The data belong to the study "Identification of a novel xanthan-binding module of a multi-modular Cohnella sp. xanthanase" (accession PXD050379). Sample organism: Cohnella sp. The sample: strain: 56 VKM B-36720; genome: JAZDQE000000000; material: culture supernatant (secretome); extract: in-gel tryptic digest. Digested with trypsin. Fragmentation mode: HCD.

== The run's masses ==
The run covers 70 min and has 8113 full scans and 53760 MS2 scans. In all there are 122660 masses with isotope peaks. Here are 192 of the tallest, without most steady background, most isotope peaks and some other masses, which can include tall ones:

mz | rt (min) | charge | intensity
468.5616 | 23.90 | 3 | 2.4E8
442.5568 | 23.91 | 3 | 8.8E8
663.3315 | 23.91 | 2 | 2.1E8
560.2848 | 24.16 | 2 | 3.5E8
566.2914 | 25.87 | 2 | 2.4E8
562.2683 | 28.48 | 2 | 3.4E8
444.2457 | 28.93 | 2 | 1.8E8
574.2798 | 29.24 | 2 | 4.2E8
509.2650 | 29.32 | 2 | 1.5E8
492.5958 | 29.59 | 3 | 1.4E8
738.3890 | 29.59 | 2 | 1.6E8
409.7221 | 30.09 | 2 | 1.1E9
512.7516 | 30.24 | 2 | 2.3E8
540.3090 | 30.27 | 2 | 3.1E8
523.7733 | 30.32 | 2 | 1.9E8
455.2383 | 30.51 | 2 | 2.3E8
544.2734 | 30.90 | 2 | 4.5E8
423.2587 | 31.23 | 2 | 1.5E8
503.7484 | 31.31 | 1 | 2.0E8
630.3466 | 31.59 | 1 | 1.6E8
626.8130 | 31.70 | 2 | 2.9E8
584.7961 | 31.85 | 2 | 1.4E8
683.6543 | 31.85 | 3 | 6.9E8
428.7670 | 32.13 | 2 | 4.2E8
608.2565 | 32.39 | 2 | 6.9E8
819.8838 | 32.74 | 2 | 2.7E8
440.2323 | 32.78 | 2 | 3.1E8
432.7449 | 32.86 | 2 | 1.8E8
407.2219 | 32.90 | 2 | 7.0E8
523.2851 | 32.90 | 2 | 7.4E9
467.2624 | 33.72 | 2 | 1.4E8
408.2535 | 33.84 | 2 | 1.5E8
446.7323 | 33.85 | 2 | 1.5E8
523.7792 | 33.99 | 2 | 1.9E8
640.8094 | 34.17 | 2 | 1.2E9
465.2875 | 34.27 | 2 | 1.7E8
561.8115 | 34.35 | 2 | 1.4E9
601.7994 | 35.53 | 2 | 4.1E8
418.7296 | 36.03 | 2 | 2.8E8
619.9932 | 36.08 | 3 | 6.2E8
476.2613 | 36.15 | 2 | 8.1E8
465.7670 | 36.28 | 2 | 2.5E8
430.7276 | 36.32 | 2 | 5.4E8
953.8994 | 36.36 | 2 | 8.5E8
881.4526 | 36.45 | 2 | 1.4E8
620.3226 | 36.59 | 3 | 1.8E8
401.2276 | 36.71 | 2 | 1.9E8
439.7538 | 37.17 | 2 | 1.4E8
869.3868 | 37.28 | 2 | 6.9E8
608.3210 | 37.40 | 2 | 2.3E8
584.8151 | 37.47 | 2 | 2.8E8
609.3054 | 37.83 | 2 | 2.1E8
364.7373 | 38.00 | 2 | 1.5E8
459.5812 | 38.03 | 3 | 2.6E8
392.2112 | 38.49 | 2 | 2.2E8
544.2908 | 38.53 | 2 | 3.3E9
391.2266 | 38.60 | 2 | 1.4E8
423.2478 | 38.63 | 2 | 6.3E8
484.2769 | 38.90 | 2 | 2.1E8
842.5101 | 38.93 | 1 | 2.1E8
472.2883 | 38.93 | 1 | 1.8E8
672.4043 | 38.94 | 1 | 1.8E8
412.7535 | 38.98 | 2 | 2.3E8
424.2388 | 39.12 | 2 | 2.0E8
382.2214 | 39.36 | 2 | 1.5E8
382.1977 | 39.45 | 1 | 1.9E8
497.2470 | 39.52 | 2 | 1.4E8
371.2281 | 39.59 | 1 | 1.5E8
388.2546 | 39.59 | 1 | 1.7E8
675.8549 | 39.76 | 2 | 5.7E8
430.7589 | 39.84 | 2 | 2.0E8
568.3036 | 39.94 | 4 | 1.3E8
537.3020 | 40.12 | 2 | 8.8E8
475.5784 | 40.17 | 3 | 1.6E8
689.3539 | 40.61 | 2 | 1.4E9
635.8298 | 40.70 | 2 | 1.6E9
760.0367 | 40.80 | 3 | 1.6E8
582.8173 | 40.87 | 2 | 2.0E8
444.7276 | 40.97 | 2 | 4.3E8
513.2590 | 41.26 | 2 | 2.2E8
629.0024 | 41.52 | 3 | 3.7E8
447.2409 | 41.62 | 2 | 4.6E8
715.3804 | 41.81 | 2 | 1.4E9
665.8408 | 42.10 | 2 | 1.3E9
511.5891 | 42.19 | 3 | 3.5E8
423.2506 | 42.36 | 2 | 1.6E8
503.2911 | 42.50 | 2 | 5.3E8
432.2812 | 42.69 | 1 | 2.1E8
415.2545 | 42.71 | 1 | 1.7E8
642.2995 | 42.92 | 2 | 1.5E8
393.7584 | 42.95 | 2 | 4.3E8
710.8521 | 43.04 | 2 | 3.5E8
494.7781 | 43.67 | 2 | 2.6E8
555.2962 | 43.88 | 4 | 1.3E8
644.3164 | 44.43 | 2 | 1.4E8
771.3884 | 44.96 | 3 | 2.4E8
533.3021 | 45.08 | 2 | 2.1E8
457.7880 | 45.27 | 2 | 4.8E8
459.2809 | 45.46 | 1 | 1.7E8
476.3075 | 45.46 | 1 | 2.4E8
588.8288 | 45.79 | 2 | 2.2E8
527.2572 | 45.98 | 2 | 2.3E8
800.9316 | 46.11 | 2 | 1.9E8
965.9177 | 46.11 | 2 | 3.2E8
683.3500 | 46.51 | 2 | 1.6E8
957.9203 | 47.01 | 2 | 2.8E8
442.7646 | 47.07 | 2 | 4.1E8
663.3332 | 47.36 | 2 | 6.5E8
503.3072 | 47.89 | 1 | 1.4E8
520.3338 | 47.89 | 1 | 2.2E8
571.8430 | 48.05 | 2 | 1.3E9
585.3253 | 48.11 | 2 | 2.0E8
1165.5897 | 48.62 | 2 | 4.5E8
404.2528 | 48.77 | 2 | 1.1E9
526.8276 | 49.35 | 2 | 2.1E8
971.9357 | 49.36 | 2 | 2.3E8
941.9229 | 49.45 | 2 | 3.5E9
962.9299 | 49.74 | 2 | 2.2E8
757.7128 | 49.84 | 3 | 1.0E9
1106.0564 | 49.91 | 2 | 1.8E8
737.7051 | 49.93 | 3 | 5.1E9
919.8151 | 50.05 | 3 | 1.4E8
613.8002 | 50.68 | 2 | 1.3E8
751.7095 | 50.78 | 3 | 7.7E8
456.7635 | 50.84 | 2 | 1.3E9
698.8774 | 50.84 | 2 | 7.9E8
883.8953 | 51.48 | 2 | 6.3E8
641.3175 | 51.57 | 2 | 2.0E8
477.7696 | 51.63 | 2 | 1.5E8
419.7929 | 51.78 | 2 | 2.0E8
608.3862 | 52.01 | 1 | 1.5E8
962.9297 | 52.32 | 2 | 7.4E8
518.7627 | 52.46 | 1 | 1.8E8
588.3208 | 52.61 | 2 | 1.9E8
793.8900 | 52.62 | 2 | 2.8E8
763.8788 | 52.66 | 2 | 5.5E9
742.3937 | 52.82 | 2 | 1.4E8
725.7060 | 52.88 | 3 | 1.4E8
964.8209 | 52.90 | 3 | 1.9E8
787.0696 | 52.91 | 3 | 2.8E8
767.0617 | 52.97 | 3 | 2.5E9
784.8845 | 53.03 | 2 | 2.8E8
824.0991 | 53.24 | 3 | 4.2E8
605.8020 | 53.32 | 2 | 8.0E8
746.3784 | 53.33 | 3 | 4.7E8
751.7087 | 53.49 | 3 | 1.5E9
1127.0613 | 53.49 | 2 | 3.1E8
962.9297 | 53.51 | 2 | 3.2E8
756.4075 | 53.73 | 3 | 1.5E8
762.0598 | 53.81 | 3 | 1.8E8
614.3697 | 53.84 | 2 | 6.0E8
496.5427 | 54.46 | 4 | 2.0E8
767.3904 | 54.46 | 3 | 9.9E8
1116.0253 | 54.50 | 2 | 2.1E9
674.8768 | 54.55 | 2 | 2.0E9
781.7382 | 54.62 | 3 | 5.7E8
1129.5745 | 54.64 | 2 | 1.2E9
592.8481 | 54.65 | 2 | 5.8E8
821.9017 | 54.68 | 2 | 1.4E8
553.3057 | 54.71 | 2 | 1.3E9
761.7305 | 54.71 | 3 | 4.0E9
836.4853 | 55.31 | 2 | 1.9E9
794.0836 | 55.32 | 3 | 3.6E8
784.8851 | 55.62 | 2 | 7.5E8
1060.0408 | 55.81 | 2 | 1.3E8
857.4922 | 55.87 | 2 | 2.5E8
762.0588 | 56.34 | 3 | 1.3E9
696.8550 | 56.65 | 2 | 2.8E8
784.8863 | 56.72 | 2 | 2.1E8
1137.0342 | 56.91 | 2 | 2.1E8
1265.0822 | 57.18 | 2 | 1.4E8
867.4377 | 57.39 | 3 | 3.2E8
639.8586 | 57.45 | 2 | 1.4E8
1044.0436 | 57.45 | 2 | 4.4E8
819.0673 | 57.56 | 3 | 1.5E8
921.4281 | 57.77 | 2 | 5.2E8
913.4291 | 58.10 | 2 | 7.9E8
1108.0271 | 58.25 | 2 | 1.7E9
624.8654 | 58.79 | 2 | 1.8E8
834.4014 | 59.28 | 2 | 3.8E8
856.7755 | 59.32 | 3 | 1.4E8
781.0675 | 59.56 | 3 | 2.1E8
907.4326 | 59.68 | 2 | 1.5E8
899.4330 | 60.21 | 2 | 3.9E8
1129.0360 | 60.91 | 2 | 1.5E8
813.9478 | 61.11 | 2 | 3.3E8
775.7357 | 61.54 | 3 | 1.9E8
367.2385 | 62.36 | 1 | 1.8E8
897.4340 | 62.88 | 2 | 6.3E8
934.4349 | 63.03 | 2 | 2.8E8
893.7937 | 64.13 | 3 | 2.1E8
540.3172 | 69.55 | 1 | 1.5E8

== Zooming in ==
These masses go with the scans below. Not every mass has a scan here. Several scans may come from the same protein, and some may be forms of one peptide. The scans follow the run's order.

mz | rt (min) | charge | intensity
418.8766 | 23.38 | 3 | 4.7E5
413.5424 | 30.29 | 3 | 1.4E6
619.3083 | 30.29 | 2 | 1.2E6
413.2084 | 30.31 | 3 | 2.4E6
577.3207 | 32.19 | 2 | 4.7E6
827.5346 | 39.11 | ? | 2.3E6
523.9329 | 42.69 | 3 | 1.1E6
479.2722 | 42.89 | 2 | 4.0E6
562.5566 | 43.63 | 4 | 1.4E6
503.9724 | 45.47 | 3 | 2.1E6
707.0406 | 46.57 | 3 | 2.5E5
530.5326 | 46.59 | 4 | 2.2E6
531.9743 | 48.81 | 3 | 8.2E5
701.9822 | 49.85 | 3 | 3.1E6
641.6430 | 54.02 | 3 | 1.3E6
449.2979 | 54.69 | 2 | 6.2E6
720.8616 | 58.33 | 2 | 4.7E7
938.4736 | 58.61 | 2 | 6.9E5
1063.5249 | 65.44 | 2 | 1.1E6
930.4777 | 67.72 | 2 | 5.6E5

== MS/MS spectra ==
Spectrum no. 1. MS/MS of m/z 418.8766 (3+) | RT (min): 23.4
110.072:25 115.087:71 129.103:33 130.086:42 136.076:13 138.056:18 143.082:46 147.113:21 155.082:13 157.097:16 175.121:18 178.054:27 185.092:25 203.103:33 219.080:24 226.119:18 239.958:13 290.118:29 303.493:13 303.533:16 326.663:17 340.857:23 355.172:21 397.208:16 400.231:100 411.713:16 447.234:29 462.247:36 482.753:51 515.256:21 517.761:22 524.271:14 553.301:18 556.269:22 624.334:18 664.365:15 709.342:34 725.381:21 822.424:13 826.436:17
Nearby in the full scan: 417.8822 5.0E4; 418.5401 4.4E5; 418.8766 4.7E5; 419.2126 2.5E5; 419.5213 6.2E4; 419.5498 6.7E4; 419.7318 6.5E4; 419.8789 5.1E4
Annotated peaks:
| m/z | ion |
|---|---|
| 175.121 | y1+ +R |
| 400.231 | y3+ +PQ |
| 515.256 | y4+ +D |
| 326.663 | y5++ +H |
| 709.342 | y6+ +G |
| 355.172 | y6++ |
| 822.424 | y7+ +L |
| 411.713 | y7++ |
| 447.234 | y8++ +A |
| 482.753 | y9++ +A |
| 556.269 | y10++ +M(ox) |
| 143.082 | b2+ +AA |
| 290.118 | b3+ +M(ox) |
| 524.271 | y10-CH4SO++ |
| 226.119 | b3-CH4SO+ |
| 115.087 | a2+ |
| 397.208 | p-CH4SO+++ |
| 219.080 | int. AM(ox) |
| 110.072 | Imm-H |
Hits:
* AAM(ox)AALGHDPQR at M+1 - 0.99
From: Arginine--tRNA ligase (argS, A0ABT6TPU2, Cohnella hashimotonis)

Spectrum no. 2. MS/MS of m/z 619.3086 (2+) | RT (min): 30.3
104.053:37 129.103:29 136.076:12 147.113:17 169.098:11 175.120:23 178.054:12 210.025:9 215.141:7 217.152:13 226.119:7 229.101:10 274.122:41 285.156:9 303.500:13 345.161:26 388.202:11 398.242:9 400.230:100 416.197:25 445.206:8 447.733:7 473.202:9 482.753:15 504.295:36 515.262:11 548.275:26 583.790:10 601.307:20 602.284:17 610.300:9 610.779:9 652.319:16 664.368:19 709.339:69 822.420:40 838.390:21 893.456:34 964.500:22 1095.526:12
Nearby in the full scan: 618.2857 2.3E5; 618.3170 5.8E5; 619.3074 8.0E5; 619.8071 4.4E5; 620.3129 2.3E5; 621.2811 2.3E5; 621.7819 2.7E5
Annotated peaks:
| m/z | ion |
|---|---|
| 175.120 | y1+ +R |
| 400.230 | y3+ +PQ |
| 515.262 | y4+ +D |
| 652.319 | y5+ +H |
| 709.339 | y6+ +G |
| 822.420 | y7+ +L |
| 893.456 | y8+ +A |
| 964.500 | y9+ +A |
| 482.753 | y9++ |
| 1095.526 | y10+ +M |
| 548.275 | y10++ |
| 583.790 | y11++ +A |
| 274.122 | b3+ +AAM |
| 345.161 | b4+ +A |
| 416.197 | b5+ +A |
| 838.390 | b9+ |
| 388.202 | a5+ |
| 610.300 | p-H2O++ |
| 226.119 | int. PQ |
| 104.053 | Imm-M |
Hits:
* AAMAALGHDPQR - 0.99
From: Arginine--tRNA ligase (argS, A0ABT6TPU2, Cohnella hashimotonis)

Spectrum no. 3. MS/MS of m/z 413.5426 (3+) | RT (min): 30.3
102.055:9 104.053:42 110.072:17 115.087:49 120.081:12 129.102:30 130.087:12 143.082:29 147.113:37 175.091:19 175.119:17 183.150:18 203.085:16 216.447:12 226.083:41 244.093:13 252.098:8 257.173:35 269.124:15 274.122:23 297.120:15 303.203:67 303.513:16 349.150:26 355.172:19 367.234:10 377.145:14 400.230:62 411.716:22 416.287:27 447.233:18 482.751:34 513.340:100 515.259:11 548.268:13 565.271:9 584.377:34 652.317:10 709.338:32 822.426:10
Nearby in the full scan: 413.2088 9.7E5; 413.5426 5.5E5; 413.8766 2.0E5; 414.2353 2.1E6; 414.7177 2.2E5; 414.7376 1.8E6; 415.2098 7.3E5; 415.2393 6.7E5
Annotated peaks:
| m/z | ion |
|---|---|
| 175.119 | y1+ +R |
| 400.230 | y3+ +PQ |
| 515.259 | y4+ +D |
| 652.317 | y5+ +H |
| 709.338 | y6+ +G |
| 355.172 | y6++ |
| 822.426 | y7+ +L |
| 411.716 | y7++ |
| 447.233 | y8++ +A |
| 482.751 | y9++ +A |
| 548.268 | y10++ +M |
| 143.082 | b2+ +AA |
| 274.122 | b3+ +M |
| 115.087 | a2+ |
| 175.091 | int. AM-CO |
| 203.085 | int. AM |
| 104.053 | Imm-M |
| 110.072 | Imm-H |
Hits:
* AAMAALGHDPQR at M+1 - 0.99
From: Arginine--tRNA ligase (argS, A0ABT6TPU2, Cohnella hashimotonis)

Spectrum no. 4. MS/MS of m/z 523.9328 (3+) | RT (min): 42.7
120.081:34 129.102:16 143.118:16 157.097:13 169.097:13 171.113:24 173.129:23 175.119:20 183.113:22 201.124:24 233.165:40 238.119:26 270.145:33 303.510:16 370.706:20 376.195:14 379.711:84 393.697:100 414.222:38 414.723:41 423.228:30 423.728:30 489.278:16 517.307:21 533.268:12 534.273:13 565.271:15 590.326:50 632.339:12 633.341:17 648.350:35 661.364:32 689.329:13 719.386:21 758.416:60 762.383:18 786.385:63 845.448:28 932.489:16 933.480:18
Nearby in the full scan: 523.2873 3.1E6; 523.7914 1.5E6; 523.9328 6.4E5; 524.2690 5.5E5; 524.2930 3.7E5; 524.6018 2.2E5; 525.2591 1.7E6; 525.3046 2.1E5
Annotated peaks:
| m/z | ion |
|---|---|
| 175.119 | y1+ +R |
| 517.307 | y4+ +QLT |
| 648.350 | y5+ +M |
| 719.386 | y6+ +A |
| 565.271 | b6+ |
| 689.329 | b14-H2O++ |
Hits:
* AHGDLATNAAMQLTR - 0.90
From: Arginine--tRNA ligase (argS, A0ABT6TPU2, Cohnella hashimotonis)
Probable co-eluting peptide: LSSPATLNSR, charge 2, m/z 523.29; its peaks: b2+ 201.124, y3+ 376.195, y4+ 489.278, y5+ 590.326, y6+ 661.364, y7+ 758.416, y8+ 845.448

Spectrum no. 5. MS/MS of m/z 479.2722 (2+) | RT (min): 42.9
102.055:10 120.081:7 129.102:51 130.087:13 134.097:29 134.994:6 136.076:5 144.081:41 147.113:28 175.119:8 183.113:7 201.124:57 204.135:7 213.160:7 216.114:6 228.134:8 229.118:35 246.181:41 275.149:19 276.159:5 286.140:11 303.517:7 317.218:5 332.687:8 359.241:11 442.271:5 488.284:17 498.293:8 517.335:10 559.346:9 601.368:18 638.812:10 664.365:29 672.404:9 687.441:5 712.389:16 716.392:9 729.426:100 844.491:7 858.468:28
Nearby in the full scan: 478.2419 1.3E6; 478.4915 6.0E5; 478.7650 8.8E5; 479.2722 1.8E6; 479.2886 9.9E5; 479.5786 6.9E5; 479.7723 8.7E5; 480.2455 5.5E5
Annotated peaks:
| m/z | ion |
|---|---|
| 175.119 | y1+ +R |
| 359.241 | y3+ +AL |
| 488.284 | y4+ +E |
| 601.368 | y5+ +L |
| 672.404 | y6+ +A |
| 729.426 | y7+ +G |
| 858.468 | y8+ +E |
| 229.118 | b2+ +VE |
| 286.140 | b3+ +G |
| 201.124 | a2+ |
| 102.055 | Imm-E |
Hits:
* VEGALEALR - 0.99
From: Arginine--tRNA ligase (argS, A0ABT6TPU2, Cohnella hashimotonis)

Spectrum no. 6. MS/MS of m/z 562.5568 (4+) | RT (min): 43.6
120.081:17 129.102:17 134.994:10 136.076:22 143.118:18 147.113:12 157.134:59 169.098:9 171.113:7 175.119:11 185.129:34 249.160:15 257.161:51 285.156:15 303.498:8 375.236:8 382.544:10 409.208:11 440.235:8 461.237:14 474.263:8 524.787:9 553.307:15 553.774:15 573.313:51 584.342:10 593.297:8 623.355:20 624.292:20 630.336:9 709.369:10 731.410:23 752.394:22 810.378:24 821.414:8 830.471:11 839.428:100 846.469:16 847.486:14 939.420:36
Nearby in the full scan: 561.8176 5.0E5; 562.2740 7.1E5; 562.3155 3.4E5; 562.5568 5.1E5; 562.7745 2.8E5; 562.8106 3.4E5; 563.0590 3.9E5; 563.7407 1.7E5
Annotated peaks:
| m/z | ion |
|---|---|
| 175.119 | y1+ +R |
| 440.235 | y4+ +GHA |
| 474.263 | y9++ |
| 524.787 | y10++ +T |
| 573.313 | y11++ +P |
| 382.544 | y11+++ |
| 630.336 | y12++ +N |
| 709.369 | y14++ +SA |
| 584.342 | b5+ |
| 731.410 | b6+ +F |
| 830.471 | b7+ +V |
| 839.428 | b16-NH3++ |
| 120.081 | Imm-F |
Hits:
* KVQVEFVSANPTGSLHLGHAR - 0.90
From: Arginine--tRNA ligase (argS, A0ABT6TPU2, Cohnella hashimotonis)
Probable co-eluting peptide: GGGISETFTVR, charge 2, m/z 562.29; its peaks: b4+ 285.156, y3+ 375.236, y5+ 623.355, y6+ 752.394

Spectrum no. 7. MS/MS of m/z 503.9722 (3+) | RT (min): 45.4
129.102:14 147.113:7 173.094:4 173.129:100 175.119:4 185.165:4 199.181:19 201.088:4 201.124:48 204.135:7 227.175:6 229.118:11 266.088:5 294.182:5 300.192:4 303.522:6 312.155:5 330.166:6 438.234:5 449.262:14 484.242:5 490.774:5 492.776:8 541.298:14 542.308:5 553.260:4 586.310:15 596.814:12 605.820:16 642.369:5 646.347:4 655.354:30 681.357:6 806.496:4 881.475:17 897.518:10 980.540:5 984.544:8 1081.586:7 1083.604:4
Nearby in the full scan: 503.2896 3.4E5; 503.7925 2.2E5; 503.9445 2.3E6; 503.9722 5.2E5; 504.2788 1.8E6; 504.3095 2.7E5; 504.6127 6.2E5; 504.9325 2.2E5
Annotated peaks:
| m/z | ion |
|---|---|
| 175.119 | y1+ +R |
| 897.518 | y8+ |
| 449.262 | y8++ |
| 984.544 | y9+ +S |
| 492.776 | y9++ |
| 1083.604 | y10+ +V |
| 542.308 | y10++ |
| 642.369 | y12++ +SI |
| 227.175 | b2+ +II |
| 199.181 | a2+ |
Hits:
* IISIVSPESAPIKR - 0.90
From: Putative regulatory protein DFP98_103152 (DFP98_103152, A0A3D9KIT9, Cohnella phaseoli)
Probable co-eluting peptide: SLVETVSLKDYAGK, charge 3, m/z 503.94; its peaks: y1+ 147.113, b2+ 201.124, y2+ 204.135, b3+ 300.192, y4+ 438.234, y5+ 553.260, y6+ 681.357, y8+ 881.475, y9+ 980.540, y10+ 1081.586

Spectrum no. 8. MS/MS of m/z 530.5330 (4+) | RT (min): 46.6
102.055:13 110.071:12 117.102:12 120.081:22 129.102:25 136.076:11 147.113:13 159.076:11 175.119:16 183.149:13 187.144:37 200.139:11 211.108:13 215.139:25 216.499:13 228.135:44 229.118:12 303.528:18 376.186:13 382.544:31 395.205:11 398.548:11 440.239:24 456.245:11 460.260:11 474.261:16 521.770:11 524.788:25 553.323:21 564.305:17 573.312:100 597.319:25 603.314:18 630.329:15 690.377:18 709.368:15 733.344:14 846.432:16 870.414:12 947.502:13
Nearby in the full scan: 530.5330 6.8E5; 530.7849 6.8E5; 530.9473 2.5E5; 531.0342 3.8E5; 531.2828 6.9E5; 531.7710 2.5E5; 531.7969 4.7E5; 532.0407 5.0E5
Compared with scan 6, the neutral mass is about 128.10 Da lighter. The peaks in common include that scan's y1+, y4+, y9++, y10++, y11++, y11+++, y12++ and y14++. Moved by the same mass: scan 6's b5+ to 456.245 (b4+ here), b6+ to 603.314 (b5+ here).
Annotated peaks:
| m/z | ion |
|---|---|
| 175.119 | y1+ +R |
| 440.239 | y4+ +GHA |
| 553.323 | y5+ +L |
| 690.377 | y6+ +H |
| 947.502 | y9+ +GSL |
| 474.261 | y9++ |
| 524.788 | y10++ +T |
| 573.312 | y11++ +P |
| 382.544 | y11+++ |
| 630.329 | y12++ +N |
| 709.368 | y14++ +SA |
| 228.135 | b2+ +VQ |
| 456.245 | b4+ +VE |
| 603.314 | b5+ +F |
| 564.305 | y11-H2O++ |
| 211.108 | b2-NH3+ |
| 200.139 | a2+ |
| 159.076 | int. SA |
| 229.118 | int. VE |
| 376.186 | int. VEF |
| 395.205 | int. GSLH |
| 102.055 | Imm-E |
| 110.071 | Imm-H |
| 120.081 | Imm-F |
Hits:
* VQVEFVSANPTGSLHLGHAR - 0.99
From: Arginine--tRNA ligase (argS, A0ABT6TPU2, Cohnella hashimotonis)

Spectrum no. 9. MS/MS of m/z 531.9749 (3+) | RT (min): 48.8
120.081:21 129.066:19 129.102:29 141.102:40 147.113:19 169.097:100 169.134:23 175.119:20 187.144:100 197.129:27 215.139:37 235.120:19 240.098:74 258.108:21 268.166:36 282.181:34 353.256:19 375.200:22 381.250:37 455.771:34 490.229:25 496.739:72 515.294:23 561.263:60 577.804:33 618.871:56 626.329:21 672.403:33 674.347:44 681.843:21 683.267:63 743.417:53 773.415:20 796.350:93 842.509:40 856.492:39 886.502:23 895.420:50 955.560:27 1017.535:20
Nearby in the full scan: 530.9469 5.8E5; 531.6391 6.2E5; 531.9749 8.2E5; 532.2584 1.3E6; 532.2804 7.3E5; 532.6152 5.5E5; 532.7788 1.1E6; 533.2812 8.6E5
Annotated peaks:
| m/z | ion |
|---|---|
| 147.113 | y1+ +K |
| 515.294 | y4+ +PRD |
| 856.492 | y7+ +IEV |
| 955.560 | y8+ +V |
| 618.871 | y11++ +PAI |
| 258.108 | b2+ +EQ |
| 129.102 | y1-H2O+ |
| 240.098 | b2-H2O+ |
| 268.166 | int. VPA |
| 282.181 | int. PAI |
| 381.250 | int. VPAI |
Hits:
* EQVPAIVIEVPRDK at M+1 - 0.99
From: Arginine--tRNA ligase (argS, A0ABT6TPU2, Cohnella hashimotonis)

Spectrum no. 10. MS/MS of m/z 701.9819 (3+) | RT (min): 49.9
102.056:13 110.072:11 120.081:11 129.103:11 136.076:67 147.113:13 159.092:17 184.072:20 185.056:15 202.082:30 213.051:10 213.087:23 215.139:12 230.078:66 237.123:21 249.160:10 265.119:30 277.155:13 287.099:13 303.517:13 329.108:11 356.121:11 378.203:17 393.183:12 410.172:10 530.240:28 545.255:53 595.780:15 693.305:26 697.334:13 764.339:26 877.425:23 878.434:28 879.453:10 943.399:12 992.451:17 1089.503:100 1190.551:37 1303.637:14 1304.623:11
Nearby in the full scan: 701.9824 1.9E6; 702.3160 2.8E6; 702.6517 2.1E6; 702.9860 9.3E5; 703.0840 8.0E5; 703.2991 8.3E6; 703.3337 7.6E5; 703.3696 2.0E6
Annotated peaks:
| m/z | ion |
|---|---|
| 147.113 | y1+ +K |
| 393.183 | y3+ +MD |
| 530.240 | y4+ +H |
| 693.305 | y5+ +Y |
| 764.339 | y6+ +A |
| 877.425 | y7+ +I |
| 992.451 | y8+ +D |
| 1089.503 | y9+ +P |
| 545.255 | y9++ |
| 1190.551 | y10+ +T |
| 595.780 | y10++ |
| 1303.637 | y11+ +L |
| 230.078 | b2+ +ND |
| 287.099 | b3+ +G |
| 129.103 | y1-H2O+ |
| 213.051 | b2-NH3+ |
| 356.121 | b4-H2O+ |
| 202.082 | a2+ |
| 213.087 | int. PD |
| 215.139 | int. LT |
| 237.123 | int. YT-CO |
| 249.160 | int. YL-CO |
| 265.119 | int. YT |
| 277.155 | int. YL |
| 378.203 | int. TYL |
| 697.334 | int. PDIAYH |
| 110.072 | Imm-H |
| 136.076 | Imm-Y |
Hits:
* NDGSYTYLTPDIAYHMDK - 0.99
From: Arginine--tRNA ligase (argS, A0ABT6TPU2, Cohnella hashimotonis)

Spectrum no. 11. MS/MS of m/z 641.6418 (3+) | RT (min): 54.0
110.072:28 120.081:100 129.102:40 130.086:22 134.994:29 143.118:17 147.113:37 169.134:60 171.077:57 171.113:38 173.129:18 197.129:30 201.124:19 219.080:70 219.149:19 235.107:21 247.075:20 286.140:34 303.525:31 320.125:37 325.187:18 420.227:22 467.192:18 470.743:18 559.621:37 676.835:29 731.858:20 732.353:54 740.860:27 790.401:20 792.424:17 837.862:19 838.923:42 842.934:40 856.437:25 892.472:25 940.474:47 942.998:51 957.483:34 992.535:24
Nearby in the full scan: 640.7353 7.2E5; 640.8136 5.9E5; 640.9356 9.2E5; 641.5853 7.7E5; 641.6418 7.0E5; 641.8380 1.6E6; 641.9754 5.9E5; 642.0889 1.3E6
Annotated peaks:
| m/z | ion |
|---|---|
| 147.113 | y1+ +K |
| 940.474 | y8+ |
| 470.743 | y8++ |
| 676.835 | y12++ |
| 740.860 | y13++ +Q |
| 790.401 | y14++ +V |
| 838.923 | y15++ +P |
| 559.621 | y15+++ |
| 247.075 | b2+ +DM |
| 129.102 | y1-H2O+ |
| 130.086 | y1-NH3+ |
| 731.858 | y13-H2O++ |
| 732.353 | y13-NH3++ |
| 219.080 | a2+ |
| 169.134 | int. PV-CO |
| 173.129 | int. IS-CO |
| 197.129 | int. PV |
| 201.124 | int. IS |
| 325.187 | int. PVQ |
| 110.072 | Imm-H |
| 120.081 | Imm-F |
Hits:
* DMPVQAGFHPYFISADK - 0.90
From: Aldose epimerase (KB449_26530, A0ABT6TNV9, Cohnella hashimotonis)

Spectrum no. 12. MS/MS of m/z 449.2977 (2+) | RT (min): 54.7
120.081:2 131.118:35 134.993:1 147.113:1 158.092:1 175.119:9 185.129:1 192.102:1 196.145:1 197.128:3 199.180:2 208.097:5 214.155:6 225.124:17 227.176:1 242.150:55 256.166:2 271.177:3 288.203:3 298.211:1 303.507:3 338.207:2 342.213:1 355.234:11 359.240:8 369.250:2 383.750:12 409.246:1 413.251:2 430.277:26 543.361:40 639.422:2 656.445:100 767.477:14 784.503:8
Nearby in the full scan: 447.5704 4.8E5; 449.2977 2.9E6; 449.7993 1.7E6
Annotated peaks:
| m/z | ion |
|---|---|
| 175.119 | y1+ +R |
| 288.203 | y2+ +L |
| 359.240 | y3+ +A |
| 430.277 | y4+ +A |
| 543.361 | y5+ +L |
| 656.445 | y6+ +L |
| 784.503 | y7+ +Q |
| 242.150 | b2+ +LQ |
| 355.234 | b3+ +L |
| 158.092 | y1-NH3+ |
| 271.177 | y2-NH3+ |
| 342.213 | y3-NH3+ |
| 413.251 | y4-NH3+ |
| 639.422 | y6-NH3+ |
| 767.477 | y7-NH3+ |
| 225.124 | b2-NH3+ |
| 338.207 | b3-NH3+ |
| 214.155 | a2+ |
| 185.129 | int. LA |
| 199.180 | int. LL-CO |
| 227.176 | int. LL |
| 256.166 | int. LAA |
| 298.211 | int. LLA |
| 369.250 | int. LLAA |
Hits:
* LQLLAALR - 0.98
From: Arginine--tRNA ligase (argS, A0ABT6TPU2, Cohnella hashimotonis)

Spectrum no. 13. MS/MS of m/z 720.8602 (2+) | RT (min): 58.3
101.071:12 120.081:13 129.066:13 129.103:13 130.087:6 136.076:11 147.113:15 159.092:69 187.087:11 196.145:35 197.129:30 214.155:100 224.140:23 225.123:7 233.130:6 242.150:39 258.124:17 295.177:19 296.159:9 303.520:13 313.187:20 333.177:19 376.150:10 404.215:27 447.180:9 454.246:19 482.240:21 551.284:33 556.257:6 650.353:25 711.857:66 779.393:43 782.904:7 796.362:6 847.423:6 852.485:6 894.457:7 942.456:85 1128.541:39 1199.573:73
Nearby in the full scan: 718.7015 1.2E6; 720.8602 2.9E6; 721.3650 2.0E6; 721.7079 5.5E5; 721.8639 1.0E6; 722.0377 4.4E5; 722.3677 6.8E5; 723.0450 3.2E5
Annotated peaks:
| m/z | ion |
|---|---|
| 147.113 | y1+ +K |
| 333.177 | y3+ +GE |
| 404.215 | y4+ +A |
| 551.284 | y5+ +F |
| 650.353 | y6+ +V |
| 779.393 | y7+ +E |
| 942.456 | y8+ +Y |
| 1128.541 | y9+ +W |
| 1199.573 | y10+ +A |
| 242.150 | b2+ +QI |
| 313.187 | b3+ +A |
| 129.103 | y1-H2O+ |
| 130.087 | y1-NH3+ |
| 556.257 | y9-NH3++ |
| 224.140 | b2-H2O+ |
| 225.123 | b2-NH3+ |
| 295.177 | b3-H2O+ |
| 296.159 | b3-NH3+ |
| 482.240 | b4-NH3+ |
| 101.071 | a1+ |
| 214.155 | a2+ |
| 711.857 | p-H2O++ |
| 129.066 | int. AG |
| 258.124 | int. AW |
| 120.081 | Imm-F |
| 136.076 | Imm-Y |
| 159.092 | Imm-W |
Hits:
* QIAWYEVFAGEK - 0.99
From: a variant or close relative of Isocitrate dehydrogenase [NADP] (icd, A0ABT6TD27, Cohnella hashimotonis)

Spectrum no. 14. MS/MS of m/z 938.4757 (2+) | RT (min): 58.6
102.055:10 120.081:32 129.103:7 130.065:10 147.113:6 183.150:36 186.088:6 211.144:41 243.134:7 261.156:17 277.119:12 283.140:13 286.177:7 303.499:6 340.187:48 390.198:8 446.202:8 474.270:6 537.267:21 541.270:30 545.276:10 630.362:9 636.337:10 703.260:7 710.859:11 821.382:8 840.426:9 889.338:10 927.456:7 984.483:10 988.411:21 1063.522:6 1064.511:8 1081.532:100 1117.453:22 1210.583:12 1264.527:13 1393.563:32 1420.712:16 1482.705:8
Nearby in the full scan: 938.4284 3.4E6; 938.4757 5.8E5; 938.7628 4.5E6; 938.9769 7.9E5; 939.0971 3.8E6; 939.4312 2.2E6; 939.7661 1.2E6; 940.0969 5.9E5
Annotated peaks:
| m/z | ion |
|---|---|
| 474.270 | y4+ |
| 630.362 | y6+ +GV |
| 286.177 | b3+ +AIT |
| 102.055 | Imm-E |
Hits:
* AITIEDLM(ox)DEVGVDAIR - 0.60
From: Arginine--tRNA ligase (argS, A0ABT6TPU2, Cohnella hashimotonis), if the peptide is right

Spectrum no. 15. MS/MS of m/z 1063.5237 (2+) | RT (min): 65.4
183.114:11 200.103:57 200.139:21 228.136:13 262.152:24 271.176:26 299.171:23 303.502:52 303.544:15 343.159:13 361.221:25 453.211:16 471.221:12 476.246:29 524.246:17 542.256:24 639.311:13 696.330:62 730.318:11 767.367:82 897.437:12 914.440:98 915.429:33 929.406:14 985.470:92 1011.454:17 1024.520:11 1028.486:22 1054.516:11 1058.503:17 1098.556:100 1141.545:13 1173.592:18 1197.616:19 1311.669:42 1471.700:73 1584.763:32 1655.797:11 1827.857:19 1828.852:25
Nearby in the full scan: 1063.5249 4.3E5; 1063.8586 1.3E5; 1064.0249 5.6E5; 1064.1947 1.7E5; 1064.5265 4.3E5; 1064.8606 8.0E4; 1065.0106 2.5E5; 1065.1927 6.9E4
Annotated peaks:
| m/z | ion |
|---|---|
| 262.152 | y2+ +SR |
| 361.221 | y3+ +V |
| 476.246 | y4+ +D |
| 639.311 | y5+ +Y |
| 696.330 | y6+ +G |
| 767.367 | y7+ +A |
| 914.440 | y8+ +F |
| 985.470 | y9+ +A |
| 1098.556 | y10+ +L |
| 1197.616 | y11+ +V |
| 1311.669 | y12+ +N |
| 1471.700 | y13+ +C(cam) |
| 1584.763 | y14+ +L |
| 1655.797 | y15+ +A |
| 1827.857 | y17+ +GD |
| 200.103 | b3+ +GAA |
| 299.171 | b4+ +V |
| 471.221 | b6+ +GD |
| 542.256 | b7+ +A |
| 929.406 | b10+ +LC(cam)N |
| 1028.486 | b11+ +V |
| 1141.545 | b12+ +L |
| 453.211 | b6-H2O+ |
| 524.246 | b7-H2O+ |
| 1011.454 | b11-NH3+ |
| 271.176 | a4+ |
| 1054.516 | p-H2O++ |
| 228.136 | int. AVG |
| 343.159 | int. AVGD |
| 1828.852 | y17+ 13C |
Hits:
* GAAVGDALC(cam)NVLAFAGYDVSR - 0.99
From: Arginine--tRNA ligase (argS, A0ABT6TPU2, Cohnella hashimotonis)

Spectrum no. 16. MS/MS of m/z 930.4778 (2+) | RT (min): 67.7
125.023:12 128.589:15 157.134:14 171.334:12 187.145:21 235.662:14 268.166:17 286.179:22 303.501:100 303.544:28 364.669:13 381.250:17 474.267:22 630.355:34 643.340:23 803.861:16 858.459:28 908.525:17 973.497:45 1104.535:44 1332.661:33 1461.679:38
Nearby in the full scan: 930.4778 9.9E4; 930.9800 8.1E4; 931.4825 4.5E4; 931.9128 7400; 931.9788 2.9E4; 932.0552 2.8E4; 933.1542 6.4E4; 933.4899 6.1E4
Annotated peaks:
| m/z | ion |
|---|---|
| 474.267 | y4+ |
| 630.355 | y6+ +GV |
| 858.459 | y8+ +EV |
| 973.497 | y9+ +D |
| 1104.535 | y10+ +M |
| 1332.661 | y12+ +DL |
| 1461.679 | y13+ +E |
| 286.179 | b3+ +AIT |
| 643.340 | b6+ +IED |
| 268.166 | b3-H2O+ |
| 381.250 | b4-H2O+ |
| 157.134 | a2+ |
Hits:
* AITIEDLMDEVGVDAIR - 0.99
From: Arginine--tRNA ligase (argS, A0ABT6TPU2, Cohnella hashimotonis)

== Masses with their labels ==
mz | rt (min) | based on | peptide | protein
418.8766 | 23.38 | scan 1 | AAM(ox)AALGHDPQR at M+1 | argS
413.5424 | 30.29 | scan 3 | AAMAALGHDPQR at M+1 | argS
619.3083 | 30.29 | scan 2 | AAMAALGHDPQR | argS
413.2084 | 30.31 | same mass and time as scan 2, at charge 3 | AAMAALGHDPQR | argS
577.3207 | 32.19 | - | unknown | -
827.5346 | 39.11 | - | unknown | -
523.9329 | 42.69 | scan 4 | AHGDLATNAAMQLTR | argS
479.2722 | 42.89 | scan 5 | VEGALEALR | argS
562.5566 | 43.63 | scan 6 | KVQVEFVSANPTGSLHLGHAR | argS
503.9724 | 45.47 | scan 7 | IISIVSPESAPIKR | Putative regulatory protein DFP98_103152 (A0A3D9KIT9)
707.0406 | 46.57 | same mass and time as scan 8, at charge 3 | VQVEFVSANPTGSLHLGHAR | argS
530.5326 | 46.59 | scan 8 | VQVEFVSANPTGSLHLGHAR | argS
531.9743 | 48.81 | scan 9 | EQVPAIVIEVPRDK at M+1 | argS
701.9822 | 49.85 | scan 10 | NDGSYTYLTPDIAYHMDK | argS
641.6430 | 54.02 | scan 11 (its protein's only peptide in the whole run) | DMPVQAGFHPYFISADK | Aldose epimerase (A0ABT6TNV9) (rests on one peptide)
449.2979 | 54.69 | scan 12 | LQLLAALR | argS
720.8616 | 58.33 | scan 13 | QIAWYEVFAGEK | a variant or close relative of icd
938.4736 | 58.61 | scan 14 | AITIEDLM(ox)DEVGVDAIR (uncertain) | argS, if the peptide is right
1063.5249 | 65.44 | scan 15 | GAAVGDALC(cam)NVLAFAGYDVSR | argS
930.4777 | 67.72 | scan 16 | AITIEDLMDEVGVDAIR | argS

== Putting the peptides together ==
- Scans 1, 2, 3, 4, 5, 6, 8, 9, 10, 12, 15 and 16: 10 peptides of Arginine--tRNA ligase (argS, A0ABT6TPU2, Cohnella hashimotonis). These scans cover residues 28-56, 124-165, 272-280, 310-327, 352-363, 390-406 and 532-539 of its 557 residues. Scan 14 may belong here too.